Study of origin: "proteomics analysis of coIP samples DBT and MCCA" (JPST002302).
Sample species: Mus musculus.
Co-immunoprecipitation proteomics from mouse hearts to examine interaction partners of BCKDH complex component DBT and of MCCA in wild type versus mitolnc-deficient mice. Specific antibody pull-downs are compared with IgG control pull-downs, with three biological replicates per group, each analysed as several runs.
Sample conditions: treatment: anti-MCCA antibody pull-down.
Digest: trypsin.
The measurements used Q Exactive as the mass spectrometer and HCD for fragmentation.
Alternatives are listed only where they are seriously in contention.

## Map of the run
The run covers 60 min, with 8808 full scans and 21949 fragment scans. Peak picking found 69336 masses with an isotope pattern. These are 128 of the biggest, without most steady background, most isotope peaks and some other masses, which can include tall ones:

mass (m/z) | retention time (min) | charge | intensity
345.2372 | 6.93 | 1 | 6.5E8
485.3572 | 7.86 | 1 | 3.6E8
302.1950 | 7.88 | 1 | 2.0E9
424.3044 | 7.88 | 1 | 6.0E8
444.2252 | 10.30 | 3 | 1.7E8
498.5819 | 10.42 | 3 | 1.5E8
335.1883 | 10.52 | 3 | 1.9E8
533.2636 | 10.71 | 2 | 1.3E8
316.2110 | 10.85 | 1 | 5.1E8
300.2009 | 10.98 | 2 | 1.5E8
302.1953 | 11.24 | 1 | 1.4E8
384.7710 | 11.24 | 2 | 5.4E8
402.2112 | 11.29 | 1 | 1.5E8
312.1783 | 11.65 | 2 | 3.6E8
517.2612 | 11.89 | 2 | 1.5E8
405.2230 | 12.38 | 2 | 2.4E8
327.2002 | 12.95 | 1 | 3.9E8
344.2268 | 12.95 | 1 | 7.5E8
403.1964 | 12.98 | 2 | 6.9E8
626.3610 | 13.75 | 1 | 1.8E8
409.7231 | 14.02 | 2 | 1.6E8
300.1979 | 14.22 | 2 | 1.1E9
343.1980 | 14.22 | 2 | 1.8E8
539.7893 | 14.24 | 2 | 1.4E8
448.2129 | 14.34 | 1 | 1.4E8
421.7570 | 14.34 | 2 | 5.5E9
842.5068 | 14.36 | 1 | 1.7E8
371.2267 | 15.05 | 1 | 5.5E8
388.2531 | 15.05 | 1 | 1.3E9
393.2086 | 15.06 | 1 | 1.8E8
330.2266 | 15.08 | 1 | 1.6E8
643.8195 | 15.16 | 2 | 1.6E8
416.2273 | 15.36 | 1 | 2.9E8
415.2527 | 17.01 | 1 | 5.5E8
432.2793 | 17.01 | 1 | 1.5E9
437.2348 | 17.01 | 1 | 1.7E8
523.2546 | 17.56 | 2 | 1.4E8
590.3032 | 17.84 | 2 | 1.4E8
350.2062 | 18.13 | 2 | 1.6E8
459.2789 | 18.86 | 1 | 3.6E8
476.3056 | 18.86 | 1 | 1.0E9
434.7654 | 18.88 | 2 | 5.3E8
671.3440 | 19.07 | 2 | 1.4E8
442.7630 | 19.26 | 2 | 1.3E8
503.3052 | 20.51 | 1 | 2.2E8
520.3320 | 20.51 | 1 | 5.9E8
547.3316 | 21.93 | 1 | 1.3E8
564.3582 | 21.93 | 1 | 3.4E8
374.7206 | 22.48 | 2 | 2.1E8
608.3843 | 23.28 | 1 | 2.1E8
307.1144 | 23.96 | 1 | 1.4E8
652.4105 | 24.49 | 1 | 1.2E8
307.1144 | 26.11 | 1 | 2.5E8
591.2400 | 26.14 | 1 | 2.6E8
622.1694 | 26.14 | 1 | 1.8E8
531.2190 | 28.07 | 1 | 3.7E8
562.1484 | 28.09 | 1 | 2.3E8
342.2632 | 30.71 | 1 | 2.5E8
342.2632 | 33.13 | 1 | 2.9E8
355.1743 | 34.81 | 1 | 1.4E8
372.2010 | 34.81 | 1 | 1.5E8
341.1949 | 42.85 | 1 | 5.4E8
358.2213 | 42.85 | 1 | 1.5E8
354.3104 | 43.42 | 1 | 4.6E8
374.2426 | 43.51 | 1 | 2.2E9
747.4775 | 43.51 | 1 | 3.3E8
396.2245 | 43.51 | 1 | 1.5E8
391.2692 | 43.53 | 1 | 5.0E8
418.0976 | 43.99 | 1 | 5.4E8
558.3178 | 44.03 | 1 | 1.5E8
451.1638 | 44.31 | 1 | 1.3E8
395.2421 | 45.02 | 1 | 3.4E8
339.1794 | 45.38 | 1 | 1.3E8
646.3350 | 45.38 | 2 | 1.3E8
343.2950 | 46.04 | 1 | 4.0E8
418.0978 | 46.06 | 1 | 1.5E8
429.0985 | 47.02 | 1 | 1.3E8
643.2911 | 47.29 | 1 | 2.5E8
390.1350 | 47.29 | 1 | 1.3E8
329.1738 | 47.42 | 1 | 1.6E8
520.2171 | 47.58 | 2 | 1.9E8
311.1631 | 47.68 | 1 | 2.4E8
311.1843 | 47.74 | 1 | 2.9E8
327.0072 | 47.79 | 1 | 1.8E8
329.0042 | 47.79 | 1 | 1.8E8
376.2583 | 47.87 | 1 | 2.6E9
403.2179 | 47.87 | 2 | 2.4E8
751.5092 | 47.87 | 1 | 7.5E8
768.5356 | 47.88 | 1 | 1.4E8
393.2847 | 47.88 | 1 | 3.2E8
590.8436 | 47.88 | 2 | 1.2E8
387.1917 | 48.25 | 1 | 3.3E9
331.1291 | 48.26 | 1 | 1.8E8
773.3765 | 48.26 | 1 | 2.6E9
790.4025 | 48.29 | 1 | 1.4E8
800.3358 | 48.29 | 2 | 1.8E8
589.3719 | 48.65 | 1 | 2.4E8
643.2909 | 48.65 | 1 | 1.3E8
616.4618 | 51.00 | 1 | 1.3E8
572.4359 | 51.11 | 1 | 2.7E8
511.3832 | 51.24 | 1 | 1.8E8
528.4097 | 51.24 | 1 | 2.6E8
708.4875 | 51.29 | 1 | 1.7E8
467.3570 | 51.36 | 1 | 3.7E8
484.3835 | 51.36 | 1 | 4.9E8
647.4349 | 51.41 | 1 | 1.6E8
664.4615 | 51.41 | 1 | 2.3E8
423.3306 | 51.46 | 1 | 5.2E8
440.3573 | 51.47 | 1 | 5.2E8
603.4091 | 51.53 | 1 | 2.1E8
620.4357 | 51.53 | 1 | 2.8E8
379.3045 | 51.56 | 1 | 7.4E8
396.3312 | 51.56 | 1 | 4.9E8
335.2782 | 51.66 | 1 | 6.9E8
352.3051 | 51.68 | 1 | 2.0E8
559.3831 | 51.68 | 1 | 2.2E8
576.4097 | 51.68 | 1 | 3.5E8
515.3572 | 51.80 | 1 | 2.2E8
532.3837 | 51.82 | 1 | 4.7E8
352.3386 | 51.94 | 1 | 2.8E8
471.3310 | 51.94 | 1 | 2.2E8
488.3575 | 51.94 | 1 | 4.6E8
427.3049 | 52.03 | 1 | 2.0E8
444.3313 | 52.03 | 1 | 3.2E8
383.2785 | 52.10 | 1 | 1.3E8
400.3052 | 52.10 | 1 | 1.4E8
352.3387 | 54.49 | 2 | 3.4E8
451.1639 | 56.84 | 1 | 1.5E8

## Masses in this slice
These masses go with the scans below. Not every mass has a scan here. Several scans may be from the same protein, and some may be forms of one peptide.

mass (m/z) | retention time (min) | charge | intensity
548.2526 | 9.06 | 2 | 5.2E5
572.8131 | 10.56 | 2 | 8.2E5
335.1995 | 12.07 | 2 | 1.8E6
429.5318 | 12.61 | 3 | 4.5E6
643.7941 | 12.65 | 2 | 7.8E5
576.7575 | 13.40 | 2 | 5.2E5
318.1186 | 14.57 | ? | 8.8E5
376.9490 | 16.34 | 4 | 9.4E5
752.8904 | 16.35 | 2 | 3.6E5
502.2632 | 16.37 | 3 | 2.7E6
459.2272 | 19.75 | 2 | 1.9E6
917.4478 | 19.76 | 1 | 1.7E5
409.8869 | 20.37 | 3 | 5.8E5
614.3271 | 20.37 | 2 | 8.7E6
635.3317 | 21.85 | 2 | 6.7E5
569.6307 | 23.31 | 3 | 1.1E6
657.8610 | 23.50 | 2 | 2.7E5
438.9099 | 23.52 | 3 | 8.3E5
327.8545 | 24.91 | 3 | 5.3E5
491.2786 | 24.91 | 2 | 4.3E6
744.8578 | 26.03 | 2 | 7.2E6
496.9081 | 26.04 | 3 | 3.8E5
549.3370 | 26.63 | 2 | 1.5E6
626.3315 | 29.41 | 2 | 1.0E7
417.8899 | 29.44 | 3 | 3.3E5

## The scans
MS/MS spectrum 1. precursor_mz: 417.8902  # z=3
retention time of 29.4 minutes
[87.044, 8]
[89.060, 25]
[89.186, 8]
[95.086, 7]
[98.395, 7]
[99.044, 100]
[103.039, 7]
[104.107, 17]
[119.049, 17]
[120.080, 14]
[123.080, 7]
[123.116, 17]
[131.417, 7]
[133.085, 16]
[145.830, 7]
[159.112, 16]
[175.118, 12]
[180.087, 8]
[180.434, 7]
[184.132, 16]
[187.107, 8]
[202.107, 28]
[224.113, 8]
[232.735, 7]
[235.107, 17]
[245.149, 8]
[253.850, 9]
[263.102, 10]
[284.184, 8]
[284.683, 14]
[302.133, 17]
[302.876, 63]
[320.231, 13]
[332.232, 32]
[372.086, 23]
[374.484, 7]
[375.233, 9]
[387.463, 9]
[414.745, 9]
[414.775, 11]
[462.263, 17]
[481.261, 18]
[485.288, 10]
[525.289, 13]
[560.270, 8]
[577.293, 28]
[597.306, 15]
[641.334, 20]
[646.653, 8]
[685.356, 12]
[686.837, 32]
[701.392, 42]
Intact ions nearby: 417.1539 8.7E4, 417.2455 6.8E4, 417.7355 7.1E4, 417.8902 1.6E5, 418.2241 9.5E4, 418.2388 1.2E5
Ion assignments:
175.118 → y1
375.233 → y3
462.263 → y4
577.293 → y5
187.107 → b2
302.133 → b3
560.270 → y5-NH3
159.112 → a2
120.080 → immonium F
Rank 1: SVDFLLDSSLR (99%)
Protein: Mitochondrial fission process protein 1 (Mtfp1, Q9CRB8)

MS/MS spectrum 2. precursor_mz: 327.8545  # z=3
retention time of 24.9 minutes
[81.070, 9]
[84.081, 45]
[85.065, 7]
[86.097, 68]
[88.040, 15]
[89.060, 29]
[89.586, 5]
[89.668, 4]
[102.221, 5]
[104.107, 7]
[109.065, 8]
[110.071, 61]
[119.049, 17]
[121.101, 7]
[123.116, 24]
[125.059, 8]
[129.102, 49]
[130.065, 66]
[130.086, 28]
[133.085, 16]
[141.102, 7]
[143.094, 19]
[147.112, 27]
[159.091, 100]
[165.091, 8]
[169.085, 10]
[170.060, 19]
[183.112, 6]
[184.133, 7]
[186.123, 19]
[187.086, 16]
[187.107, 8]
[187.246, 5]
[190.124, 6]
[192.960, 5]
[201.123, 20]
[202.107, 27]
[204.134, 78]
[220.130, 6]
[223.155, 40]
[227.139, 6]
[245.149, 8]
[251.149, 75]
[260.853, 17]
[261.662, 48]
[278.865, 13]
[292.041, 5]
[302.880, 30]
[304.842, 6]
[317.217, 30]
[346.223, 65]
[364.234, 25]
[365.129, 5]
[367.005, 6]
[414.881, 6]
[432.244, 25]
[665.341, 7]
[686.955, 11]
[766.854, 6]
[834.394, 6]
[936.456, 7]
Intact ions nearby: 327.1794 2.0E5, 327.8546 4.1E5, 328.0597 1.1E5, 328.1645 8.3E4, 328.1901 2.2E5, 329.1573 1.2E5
Ion assignments:
147.112 → y1
204.134 → y2
317.217 → y3
432.244 → y4
251.149 → b2
364.234 → b3
665.341 → b5
129.102 → y1-H2O
130.086 → y1-NH3
186.123 → y2-H2O
187.107 → y2-NH3
346.223 → b3-H2O
223.155 → a2
84.081 → immonium K-NH3
86.097 → immonium L/I
88.040 → immonium D
110.071 → immonium H
159.091 → immonium W
Rank 1: HLLWDLGK (99%)
Protein: Succinate dehydrogenase cytochrome b560 subunit, mitochondrial (Sdhc, Q9CZB0)

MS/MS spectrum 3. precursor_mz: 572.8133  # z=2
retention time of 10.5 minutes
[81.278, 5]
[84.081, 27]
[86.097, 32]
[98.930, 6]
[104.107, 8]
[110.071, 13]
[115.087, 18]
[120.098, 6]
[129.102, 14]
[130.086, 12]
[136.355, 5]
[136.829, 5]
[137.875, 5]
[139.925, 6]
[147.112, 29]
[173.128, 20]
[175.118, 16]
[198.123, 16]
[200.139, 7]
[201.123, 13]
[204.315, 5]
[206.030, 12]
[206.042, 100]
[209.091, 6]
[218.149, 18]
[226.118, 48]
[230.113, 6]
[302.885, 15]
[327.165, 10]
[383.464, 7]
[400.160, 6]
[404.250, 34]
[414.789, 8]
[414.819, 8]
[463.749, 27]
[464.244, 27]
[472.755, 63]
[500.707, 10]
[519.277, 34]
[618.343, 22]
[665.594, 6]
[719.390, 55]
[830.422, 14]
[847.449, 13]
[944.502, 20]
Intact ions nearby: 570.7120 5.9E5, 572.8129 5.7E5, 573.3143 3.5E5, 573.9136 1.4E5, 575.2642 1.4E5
Ion assignments:
147.112 → y1
218.149 → y2
404.250 → y4
519.277 → y5
618.343 → y6
719.390 → y7
847.449 → y8
944.502 → y9
472.755 → y9 2+
201.123 → b2
129.102 → y1-H2O
130.086 → y1-NH3
200.139 → y2-H2O
830.422 → y8-NH3
463.749 → y9-H2O 2+
464.244 → y9-NH3 2+
173.128 → a2
198.123 → internal-PQ-CO
226.118 → internal-PQ
230.113 → internal-QT
327.165 → internal-PQT
84.081 → immonium K-NH3
86.097 → immonium L/I
Rank 1: LSPQTVN[Deamidated]SVAK (99%)
Protein: Sorcin (Sri, Q6P069)

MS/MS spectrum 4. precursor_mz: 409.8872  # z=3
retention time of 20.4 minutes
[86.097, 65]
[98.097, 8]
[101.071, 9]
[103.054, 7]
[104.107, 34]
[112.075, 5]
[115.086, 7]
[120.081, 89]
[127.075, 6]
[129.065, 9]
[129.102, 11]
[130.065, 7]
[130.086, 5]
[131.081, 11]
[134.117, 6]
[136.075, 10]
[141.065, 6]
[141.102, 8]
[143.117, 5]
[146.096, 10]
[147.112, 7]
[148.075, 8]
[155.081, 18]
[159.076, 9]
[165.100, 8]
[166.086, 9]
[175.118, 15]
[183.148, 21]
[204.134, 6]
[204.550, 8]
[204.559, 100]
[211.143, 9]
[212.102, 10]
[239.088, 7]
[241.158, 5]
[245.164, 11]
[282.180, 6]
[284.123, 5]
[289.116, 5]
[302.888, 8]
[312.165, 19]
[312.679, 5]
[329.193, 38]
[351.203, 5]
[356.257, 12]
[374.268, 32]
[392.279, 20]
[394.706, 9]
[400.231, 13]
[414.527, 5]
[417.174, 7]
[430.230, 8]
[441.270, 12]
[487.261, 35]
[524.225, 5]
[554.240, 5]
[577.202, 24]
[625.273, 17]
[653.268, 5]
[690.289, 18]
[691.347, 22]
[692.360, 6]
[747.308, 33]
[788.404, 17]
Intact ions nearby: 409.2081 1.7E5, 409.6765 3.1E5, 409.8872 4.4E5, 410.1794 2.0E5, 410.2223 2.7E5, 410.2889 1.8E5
Ion assignments:
175.118 → y1
329.193 → y3
165.100 → y3 2+
400.231 → y4
487.261 → y5
691.347 → y7
788.404 → y8
394.706 → y8 2+
159.076 → b2
312.165 → y3-NH3
141.065 → b2-H2O
212.102 → b3-H2O
131.081 → a2
282.180 → internal-APL
86.097 → immonium L/I
120.081 → immonium F
Rank 1: ASAPLPGFSAPGR (99%)
Protein: Heat shock protein beta-6 (Hspb6, Q5EBG6)

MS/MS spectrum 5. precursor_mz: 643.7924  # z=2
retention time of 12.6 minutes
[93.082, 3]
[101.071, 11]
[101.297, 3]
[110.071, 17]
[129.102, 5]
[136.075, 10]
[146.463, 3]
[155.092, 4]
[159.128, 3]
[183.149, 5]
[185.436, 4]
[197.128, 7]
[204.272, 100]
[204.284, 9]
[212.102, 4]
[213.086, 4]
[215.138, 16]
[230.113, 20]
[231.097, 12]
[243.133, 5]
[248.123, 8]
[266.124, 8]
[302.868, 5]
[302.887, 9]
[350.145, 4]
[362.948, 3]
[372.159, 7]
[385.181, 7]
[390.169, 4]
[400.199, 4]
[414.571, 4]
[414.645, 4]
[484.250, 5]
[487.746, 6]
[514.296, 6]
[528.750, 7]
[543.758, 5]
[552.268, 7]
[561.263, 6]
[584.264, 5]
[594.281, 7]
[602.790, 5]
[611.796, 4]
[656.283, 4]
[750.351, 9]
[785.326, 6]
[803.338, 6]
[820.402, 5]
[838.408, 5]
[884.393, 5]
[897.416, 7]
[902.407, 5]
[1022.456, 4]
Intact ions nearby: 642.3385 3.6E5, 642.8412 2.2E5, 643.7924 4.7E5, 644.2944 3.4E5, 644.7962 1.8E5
Ion assignments:
248.123 → y2
385.181 → y3
484.250 → y4
750.351 → y6
897.416 → y7
243.133 → b2
390.169 → b3
803.338 → b6
902.407 → b7
584.264 → b9 2+
230.113 → y2-H2O
231.097 → y2-NH3
372.159 → b3-H2O
656.283 → b5-H2O
785.326 → b6-H2O
838.408 → b7-CH4SO
884.393 → b7-H2O
215.138 → a2
611.796 → prec-CH4SO 2+
101.071 → immonium Q
110.071 → immonium H
Rank 1: ELM[Oxidation]FHEVHQT (99%)
Protein: Coenzyme Q-binding protein COQ10 homolog B, mitochondrial (Coq10a, E9Q3H6)

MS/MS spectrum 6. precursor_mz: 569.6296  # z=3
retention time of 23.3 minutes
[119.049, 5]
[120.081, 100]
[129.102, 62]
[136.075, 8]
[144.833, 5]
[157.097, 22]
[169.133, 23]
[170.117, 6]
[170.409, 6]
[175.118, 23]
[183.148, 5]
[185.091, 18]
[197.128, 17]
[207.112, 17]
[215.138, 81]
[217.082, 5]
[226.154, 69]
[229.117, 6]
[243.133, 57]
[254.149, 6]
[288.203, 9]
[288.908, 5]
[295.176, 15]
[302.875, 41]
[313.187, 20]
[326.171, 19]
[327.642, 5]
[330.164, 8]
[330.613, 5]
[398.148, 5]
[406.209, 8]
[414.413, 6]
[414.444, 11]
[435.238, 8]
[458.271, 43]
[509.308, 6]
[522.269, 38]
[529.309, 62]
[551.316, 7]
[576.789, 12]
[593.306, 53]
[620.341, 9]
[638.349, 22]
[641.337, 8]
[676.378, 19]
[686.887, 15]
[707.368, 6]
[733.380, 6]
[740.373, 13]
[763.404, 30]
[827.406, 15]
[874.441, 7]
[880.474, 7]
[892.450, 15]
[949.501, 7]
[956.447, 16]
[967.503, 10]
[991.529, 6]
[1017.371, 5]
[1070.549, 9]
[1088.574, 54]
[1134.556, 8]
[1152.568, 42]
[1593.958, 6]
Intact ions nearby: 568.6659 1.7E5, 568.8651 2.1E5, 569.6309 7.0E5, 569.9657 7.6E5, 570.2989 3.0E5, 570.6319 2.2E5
Ion assignments:
175.118 → y1
288.203 → y2
435.238 → y3
522.269 → y4
593.306 → y5
740.373 → y6
827.406 → y7
956.447 → y8
1152.568 → y10
576.789 → y10 2+
243.133 → b2
330.164 → b3
880.474 → b8
967.503 → b9
458.271 → y4-CH4SO
529.309 → y5-CH4SO
676.378 → y6-CH4SO
763.404 → y7-CH4SO
892.450 → y8-CH4SO
1088.574 → y10-CH4SO
1134.556 → y10-H2O
949.501 → b9-H2O
215.138 → a2
157.097 → internal-SP-CO
169.133 → internal-PV-CO
185.091 → internal-SP
197.128 → internal-PV
217.082 → internal-ES
226.154 → internal-PK
229.117 → internal-VE
295.176 → internal-SPK-H2O
313.187 → internal-SPK
326.171 → internal-PVE
551.316 → internal-PKPVE
638.349 → internal-PKPVES
120.081 → immonium F
Rank 1: LESPKPVESFASM[Oxidation]LR (99%)
Protein: Small ribosomal subunit protein bS1m (Mrps28, Q9CY16)

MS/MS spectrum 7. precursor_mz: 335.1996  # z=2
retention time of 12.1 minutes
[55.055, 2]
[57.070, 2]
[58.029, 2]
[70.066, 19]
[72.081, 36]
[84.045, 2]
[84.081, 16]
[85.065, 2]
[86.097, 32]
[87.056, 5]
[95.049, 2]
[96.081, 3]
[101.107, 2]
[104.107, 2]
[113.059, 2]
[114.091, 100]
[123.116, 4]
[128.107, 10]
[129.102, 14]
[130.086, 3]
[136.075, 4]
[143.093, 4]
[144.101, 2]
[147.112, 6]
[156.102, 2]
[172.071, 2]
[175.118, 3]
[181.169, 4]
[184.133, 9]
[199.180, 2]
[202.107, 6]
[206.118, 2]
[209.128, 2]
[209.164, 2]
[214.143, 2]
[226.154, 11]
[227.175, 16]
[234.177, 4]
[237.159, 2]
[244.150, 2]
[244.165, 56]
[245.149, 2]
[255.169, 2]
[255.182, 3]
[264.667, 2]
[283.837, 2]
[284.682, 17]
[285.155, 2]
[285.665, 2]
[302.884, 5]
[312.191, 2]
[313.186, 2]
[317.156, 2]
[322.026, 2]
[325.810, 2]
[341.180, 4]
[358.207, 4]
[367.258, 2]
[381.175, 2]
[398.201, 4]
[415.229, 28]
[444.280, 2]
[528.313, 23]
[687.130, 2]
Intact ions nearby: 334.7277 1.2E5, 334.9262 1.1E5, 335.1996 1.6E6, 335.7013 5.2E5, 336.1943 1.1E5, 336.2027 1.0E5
Ion assignments: none
Rank 1: no peptide assigned

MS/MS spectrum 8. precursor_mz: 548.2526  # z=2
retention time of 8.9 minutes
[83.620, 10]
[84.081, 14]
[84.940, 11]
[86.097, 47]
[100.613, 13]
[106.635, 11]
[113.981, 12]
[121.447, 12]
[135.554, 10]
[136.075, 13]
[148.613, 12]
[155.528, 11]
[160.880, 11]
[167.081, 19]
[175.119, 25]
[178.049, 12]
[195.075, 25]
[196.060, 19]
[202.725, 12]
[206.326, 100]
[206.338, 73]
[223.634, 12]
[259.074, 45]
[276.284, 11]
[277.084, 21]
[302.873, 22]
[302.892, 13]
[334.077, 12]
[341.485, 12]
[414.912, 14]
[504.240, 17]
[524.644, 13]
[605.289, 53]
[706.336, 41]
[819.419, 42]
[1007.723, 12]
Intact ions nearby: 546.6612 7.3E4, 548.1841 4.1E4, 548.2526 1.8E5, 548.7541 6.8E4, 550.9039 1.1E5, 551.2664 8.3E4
Ion assignments:
175.119 → y1
504.240 → y4
605.289 → y5
706.336 → y6
819.419 → y7
277.084 → b2
259.074 → b2-H2O
86.097 → immonium L/I
Rank 1: EM[Oxidation]LTTQ[Deamidated]AER (95%)
Protein: Myosin regulatory light chain 2, ventricular/cardiac muscle isoform (Myl2, P51667)

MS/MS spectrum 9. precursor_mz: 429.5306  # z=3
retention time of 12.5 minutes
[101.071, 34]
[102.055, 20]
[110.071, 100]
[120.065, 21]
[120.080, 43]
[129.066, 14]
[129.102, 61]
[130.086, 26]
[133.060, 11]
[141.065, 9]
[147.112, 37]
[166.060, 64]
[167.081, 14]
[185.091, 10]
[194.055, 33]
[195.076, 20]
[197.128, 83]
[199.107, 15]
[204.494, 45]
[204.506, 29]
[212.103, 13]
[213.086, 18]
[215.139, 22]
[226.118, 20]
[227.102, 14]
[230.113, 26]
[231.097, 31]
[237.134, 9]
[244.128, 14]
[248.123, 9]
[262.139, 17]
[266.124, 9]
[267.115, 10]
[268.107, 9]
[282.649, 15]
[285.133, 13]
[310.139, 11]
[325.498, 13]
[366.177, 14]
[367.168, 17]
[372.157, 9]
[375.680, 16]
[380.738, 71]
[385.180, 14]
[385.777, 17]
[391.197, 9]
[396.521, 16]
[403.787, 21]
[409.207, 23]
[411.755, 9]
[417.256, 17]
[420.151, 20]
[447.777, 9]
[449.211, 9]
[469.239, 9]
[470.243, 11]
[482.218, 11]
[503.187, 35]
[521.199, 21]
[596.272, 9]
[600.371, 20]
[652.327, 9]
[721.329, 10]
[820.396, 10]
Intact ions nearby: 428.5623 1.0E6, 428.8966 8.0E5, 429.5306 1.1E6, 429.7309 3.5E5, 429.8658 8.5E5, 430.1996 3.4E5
Ion assignments:
120.065 → y1
248.123 → y2
385.180 → y3
375.680 → y6 2+
449.211 → y7 2+
230.113 → y2-H2O
231.097 → y2-NH3
367.168 → y3-H2O
596.272 → y5-NH3
372.157 → b3-H2O
102.055 → a1
215.139 → a2
366.177 → internal-HEV
101.071 → immonium Q
110.071 → immonium H
120.080 → immonium F
Rank 1: ELM[Oxidation]FHEVHQT (98%)
Protein: Coenzyme Q-binding protein COQ10 homolog B, mitochondrial (Coq10a, E9Q3H6)

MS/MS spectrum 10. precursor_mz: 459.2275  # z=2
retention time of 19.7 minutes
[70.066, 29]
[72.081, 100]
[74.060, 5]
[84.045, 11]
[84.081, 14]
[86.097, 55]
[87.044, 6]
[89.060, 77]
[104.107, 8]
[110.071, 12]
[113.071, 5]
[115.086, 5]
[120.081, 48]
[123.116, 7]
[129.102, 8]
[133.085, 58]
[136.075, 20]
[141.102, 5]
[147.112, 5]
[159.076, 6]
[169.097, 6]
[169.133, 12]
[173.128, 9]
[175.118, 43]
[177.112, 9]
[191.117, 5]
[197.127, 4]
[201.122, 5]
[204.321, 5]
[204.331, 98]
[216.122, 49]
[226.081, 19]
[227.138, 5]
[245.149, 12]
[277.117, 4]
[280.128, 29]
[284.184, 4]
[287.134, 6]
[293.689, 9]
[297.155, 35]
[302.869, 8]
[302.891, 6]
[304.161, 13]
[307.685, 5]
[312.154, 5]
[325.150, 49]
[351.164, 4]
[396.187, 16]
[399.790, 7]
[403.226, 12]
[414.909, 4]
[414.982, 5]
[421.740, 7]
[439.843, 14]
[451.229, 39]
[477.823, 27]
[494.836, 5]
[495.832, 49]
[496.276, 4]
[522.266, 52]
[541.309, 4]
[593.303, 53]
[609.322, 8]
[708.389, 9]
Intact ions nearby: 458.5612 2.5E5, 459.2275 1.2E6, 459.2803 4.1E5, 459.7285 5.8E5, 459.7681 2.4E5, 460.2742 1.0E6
Ion assignments:
175.118 → y1
304.161 → y2
451.229 → y3
522.266 → y4
593.303 → y5
297.155 → y5 2+
226.081 → b2
325.150 → b3
396.187 → b4
287.134 → y2-NH3
84.045 → a1
72.081 → immonium V
120.081 → immonium F
Rank 1: [Gln->pyro-Glu]-QNVAAFER (99%)
Protein: Coenzyme Q-binding protein COQ10 homolog B, mitochondrial (Coq10a, E9Q3H6)

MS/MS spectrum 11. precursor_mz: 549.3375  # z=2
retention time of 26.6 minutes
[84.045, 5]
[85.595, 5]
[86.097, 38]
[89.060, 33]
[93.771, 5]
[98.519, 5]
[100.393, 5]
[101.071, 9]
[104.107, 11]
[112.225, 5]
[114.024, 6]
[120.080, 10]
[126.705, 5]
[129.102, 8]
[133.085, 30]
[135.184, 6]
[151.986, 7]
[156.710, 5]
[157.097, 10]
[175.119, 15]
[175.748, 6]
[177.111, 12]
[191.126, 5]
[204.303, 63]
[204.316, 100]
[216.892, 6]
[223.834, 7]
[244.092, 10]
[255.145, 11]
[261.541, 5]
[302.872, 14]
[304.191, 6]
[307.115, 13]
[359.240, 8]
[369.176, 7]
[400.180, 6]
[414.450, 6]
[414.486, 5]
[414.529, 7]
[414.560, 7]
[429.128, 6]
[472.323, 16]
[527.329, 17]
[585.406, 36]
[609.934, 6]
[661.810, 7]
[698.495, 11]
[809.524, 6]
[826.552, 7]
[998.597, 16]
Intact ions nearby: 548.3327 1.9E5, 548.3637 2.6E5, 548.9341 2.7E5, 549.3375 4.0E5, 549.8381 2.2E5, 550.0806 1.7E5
Ion assignments:
175.119 → y1
359.240 → y3
472.323 → y4
585.406 → y5
698.495 → y6
826.552 → y7
998.597 → y9
157.097 → b2
400.180 → b4
809.524 → y7-NH3
129.102 → a2
84.045 → immonium Q-NH3
86.097 → immonium L/I
101.071 → immonium Q
Rank 1: VGDQILLAIR (99%)
Protein: Large ribosomal subunit protein uL14m (Mrpl14, Q9D1I6)

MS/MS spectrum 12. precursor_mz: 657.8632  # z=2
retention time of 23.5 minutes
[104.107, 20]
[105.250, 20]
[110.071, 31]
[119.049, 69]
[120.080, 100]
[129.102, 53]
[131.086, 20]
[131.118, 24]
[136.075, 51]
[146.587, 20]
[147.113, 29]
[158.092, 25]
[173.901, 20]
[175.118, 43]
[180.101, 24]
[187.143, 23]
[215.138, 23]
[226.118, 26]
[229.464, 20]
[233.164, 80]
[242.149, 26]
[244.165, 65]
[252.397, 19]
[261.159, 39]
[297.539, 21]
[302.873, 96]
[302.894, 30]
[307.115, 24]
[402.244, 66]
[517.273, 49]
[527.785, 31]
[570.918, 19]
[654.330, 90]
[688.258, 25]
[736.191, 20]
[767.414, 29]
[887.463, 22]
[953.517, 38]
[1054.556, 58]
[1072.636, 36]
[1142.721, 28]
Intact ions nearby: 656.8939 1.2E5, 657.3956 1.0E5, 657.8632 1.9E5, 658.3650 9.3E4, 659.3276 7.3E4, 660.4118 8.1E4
Ion assignments:
175.118 → y1
402.244 → y4
517.273 → y5
654.330 → y6
767.414 → y7
953.517 → y9
1054.556 → y10
527.785 → y10 2+
261.159 → b2
158.092 → y1-NH3
233.164 → a2
187.143 → internal-LT-CO
215.138 → internal-LT
110.071 → immonium H
120.080 → immonium F
Rank 1: FLTSVLHN[Deamidated]GLGR (99%)
Protein: Large ribosomal subunit protein mL43 (Mrpl43, Q99N89)

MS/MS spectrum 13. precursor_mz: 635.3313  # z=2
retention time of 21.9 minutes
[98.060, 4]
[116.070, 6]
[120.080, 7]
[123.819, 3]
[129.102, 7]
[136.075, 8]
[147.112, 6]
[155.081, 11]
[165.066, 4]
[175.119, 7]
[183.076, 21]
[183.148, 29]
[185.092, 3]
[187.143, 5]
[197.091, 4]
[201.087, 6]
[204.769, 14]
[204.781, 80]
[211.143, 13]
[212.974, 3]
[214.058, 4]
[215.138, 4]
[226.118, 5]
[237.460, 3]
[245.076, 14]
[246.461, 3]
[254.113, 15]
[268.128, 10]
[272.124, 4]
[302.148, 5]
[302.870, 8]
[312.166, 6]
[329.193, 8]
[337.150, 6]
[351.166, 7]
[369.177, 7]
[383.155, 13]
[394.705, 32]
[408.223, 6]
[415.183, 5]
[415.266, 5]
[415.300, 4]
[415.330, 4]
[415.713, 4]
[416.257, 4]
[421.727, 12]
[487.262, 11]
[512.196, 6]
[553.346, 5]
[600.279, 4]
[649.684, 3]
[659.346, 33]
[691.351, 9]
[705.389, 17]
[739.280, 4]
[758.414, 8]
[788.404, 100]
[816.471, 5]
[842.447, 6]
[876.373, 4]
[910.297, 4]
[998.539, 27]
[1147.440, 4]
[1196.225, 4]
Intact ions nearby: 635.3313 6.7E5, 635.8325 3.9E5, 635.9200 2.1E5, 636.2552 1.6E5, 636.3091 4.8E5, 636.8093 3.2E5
Against scan 4, the neutral mass is about 42.01 Da heavier. Shared peaks include scan 4's y1, y3, y5, y7, y8 and y8 2+. Moved by the same mass: that scan's b2 to 201.087.
Ion assignments:
175.119 → y1
329.193 → y3
487.262 → y5
691.351 → y7
788.404 → y8
394.705 → y8 2+
998.539 → y10
201.087 → b2
272.124 → b3
369.177 → b4
312.166 → y3-NH3
183.076 → b2-H2O
254.113 → b3-H2O
351.166 → b4-H2O
226.118 → internal-APG
302.148 → internal-PGF
120.080 → immonium F
Rank 1: [Acetyl]-ASAPLPGFSAPGR (85%)
Protein: Heat shock protein beta-6 (Hspb6, Q5EBG6)

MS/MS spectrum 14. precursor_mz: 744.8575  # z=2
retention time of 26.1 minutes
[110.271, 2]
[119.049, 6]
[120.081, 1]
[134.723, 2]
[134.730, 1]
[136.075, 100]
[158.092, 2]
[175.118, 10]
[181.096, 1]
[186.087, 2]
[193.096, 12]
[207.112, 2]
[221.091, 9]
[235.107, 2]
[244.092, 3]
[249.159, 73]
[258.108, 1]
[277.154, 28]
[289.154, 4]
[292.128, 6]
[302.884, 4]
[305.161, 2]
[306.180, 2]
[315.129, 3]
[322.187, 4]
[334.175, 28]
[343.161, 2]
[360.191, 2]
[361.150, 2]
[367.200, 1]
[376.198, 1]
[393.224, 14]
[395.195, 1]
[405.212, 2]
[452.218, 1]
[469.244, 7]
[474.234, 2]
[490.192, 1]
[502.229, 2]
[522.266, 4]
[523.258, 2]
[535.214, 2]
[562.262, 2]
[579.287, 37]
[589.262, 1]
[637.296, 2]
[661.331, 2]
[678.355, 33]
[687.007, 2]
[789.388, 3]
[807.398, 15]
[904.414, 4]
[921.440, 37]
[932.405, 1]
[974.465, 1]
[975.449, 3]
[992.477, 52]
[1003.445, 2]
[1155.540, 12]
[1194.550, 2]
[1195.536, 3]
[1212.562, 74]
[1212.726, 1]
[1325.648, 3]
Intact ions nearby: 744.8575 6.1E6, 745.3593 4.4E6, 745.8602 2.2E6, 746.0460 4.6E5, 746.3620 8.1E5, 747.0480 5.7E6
Ion assignments:
175.118 → y1
322.187 → y2
393.224 → y3
522.266 → y4
579.287 → y5
678.355 → y6
807.398 → y7
921.440 → y8
992.477 → y9
1155.540 → y10
1212.562 → y11
1325.648 → y12
277.154 → b2
334.175 → b3
158.092 → y1-NH3
305.161 → y2-NH3
376.198 → y3-NH3
562.262 → y5-NH3
661.331 → y6-NH3
789.388 → y7-H2O
395.195 → y7-H2O 2+
904.414 → y8-NH3
452.218 → y8-H2O 2+
974.465 → y9-H2O
975.449 → y9-NH3
1194.550 → y11-H2O
1195.536 → y11-NH3
249.159 → a2
306.180 → a3
186.087 → internal-AN
193.096 → internal-GY-CO
207.112 → internal-YA-CO
221.091 → internal-GY
235.107 → internal-YA
244.092 → internal-NE
258.108 → internal-GEA
292.128 → internal-GYA
315.129 → internal-ANE
343.161 → internal-NEV
405.212 → internal-LGYA
120.081 → immonium F
136.075 → immonium Y
Rank 1: YLGYANEVGEAFR (99%)
Protein: Mitochondrial fission process protein 1 (Mtfp1, Q9CRB8)

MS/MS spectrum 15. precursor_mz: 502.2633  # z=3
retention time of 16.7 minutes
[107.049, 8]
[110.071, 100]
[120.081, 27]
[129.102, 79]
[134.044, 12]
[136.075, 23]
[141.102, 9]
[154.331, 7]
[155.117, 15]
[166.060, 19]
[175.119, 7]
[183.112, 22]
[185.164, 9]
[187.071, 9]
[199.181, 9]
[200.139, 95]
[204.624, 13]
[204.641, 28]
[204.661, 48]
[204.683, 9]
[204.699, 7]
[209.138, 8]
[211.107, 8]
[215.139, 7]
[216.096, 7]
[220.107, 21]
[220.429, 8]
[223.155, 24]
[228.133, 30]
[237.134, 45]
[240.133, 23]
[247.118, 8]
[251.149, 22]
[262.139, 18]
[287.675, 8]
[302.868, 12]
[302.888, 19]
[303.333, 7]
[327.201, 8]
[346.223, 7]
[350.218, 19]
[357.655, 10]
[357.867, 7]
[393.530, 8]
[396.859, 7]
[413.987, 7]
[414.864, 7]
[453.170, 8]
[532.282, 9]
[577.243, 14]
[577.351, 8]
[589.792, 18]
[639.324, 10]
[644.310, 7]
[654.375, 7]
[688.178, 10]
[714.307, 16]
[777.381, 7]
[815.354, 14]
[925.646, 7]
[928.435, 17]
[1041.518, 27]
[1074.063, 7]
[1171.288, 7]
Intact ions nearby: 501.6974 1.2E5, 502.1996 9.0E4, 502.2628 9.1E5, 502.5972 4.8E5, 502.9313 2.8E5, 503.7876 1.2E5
Ion assignments:
134.044 → y1
262.139 → y2
577.243 → y5
714.307 → y6
357.655 → y6 2+
815.354 → y7
928.435 → y8
1041.518 → y9
589.792 → y10 2+
393.530 → y10 3+
639.324 → y11 2+
228.133 → b2
327.201 → b3
211.107 → b2-NH3
200.139 → a2
350.218 → internal-LVH
453.170 → internal-HGEE
110.071 → immonium H
Rank 1: NLVHIITHGEEKD (99%)
Protein: Myosin regulatory light chain 2, ventricular/cardiac muscle isoform (Myl2, P51667)

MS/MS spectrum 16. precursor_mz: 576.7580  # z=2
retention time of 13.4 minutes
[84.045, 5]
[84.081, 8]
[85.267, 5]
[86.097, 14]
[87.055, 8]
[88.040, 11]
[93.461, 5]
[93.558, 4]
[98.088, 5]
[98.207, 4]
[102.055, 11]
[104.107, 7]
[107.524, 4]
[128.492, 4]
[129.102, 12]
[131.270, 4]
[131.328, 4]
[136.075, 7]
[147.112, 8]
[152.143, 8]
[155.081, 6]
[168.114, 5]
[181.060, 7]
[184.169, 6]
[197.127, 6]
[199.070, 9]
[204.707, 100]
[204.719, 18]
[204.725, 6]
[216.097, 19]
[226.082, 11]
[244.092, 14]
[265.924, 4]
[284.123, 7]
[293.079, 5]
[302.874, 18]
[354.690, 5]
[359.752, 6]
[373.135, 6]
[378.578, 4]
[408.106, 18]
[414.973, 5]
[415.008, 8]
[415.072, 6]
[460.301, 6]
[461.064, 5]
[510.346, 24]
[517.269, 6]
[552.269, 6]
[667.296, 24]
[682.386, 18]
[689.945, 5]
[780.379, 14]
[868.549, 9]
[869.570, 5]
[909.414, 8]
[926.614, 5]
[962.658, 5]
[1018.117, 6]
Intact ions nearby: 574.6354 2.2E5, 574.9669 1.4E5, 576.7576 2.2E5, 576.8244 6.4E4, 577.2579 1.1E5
Ion assignments:
147.112 → y1
552.269 → y4
667.296 → y5
780.379 → y6
909.414 → y7
244.092 → b2
373.135 → b3
129.102 → y1-H2O
226.082 → b2-H2O
87.055 → a1
216.097 → a2
408.106 → internal-DEM[Dioxidation]
84.045 → immonium E-H2O
84.081 → immonium K-NH3
86.097 → immonium L/I
88.040 → immonium D
102.055 → immonium E
Rank 1: NEEIDEM[Dioxidation]IK (85%)
Protein: Myosin regulatory light chain 2, ventricular/cardiac muscle isoform (Myl2, P51667)

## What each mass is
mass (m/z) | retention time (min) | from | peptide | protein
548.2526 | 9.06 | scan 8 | EM[Oxidation]LTTQ[Deamidated]AER | Myl2
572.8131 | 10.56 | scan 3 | LSPQTVN[Deamidated]SVAK | Sri
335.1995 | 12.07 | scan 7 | unassigned | -
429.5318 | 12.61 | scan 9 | ELM[Oxidation]FHEVHQT | Coq10a
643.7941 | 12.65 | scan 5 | ELM[Oxidation]FHEVHQT | Coq10a
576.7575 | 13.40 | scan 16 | NEEIDEM[Dioxidation]IK | Myl2
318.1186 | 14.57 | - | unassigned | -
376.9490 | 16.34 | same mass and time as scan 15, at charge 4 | NLVHIITHGEEKD | Myl2
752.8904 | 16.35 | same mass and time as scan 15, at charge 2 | NLVHIITHGEEKD | Myl2
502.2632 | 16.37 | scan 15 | NLVHIITHGEEKD | Myl2
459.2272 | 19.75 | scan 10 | [Gln->pyro-Glu]-QNVAAFER | Coq10a
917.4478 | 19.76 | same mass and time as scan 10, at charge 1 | [Gln->pyro-Glu]-QNVAAFER | Coq10a
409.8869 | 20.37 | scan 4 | ASAPLPGFSAPGR | Hspb6
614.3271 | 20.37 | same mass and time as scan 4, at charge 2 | ASAPLPGFSAPGR | Hspb6
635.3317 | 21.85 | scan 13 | [Acetyl]-ASAPLPGFSAPGR | Hspb6
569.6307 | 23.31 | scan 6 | LESPKPVESFASM[Oxidation]LR | Mrps28
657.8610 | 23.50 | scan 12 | FLTSVLHN[Deamidated]GLGR | Mrpl43
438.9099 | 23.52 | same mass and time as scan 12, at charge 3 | FLTSVLHN[Deamidated]GLGR | Mrpl43
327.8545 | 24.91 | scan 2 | HLLWDLGK | Sdhc
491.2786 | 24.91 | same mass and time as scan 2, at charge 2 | HLLWDLGK | Sdhc
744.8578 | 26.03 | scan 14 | YLGYANEVGEAFR | Mtfp1
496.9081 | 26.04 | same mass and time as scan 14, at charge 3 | YLGYANEVGEAFR | Mtfp1
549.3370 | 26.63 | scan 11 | VGDQILLAIR | Mrpl14
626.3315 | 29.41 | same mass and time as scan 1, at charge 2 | SVDFLLDSSLR | Mtfp1
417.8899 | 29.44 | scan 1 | SVDFLLDSSLR | Mtfp1

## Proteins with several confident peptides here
- Scans 1 and 14: 2 peptides of Mitochondrial fission process protein 1 (Mtfp1, Q9CRB8). These scans cover residues 21-33 and 144-154 of its 166 residues.
- Scans 5, 9 and 10: 2 peptides of Coenzyme Q-binding protein COQ10 homolog B, mitochondrial (Coq10a, E9Q3H6). These scans cover residues 228-235 and 250-259 of its 259 residues.
- Scans 8, 15 and 16: 3 peptides of Myosin regulatory light chain 2, ventricular/cardiac muscle isoform (Myl2, P51667). These scans cover residues 63-71, 121-129 and 154-166 of its 166 residues.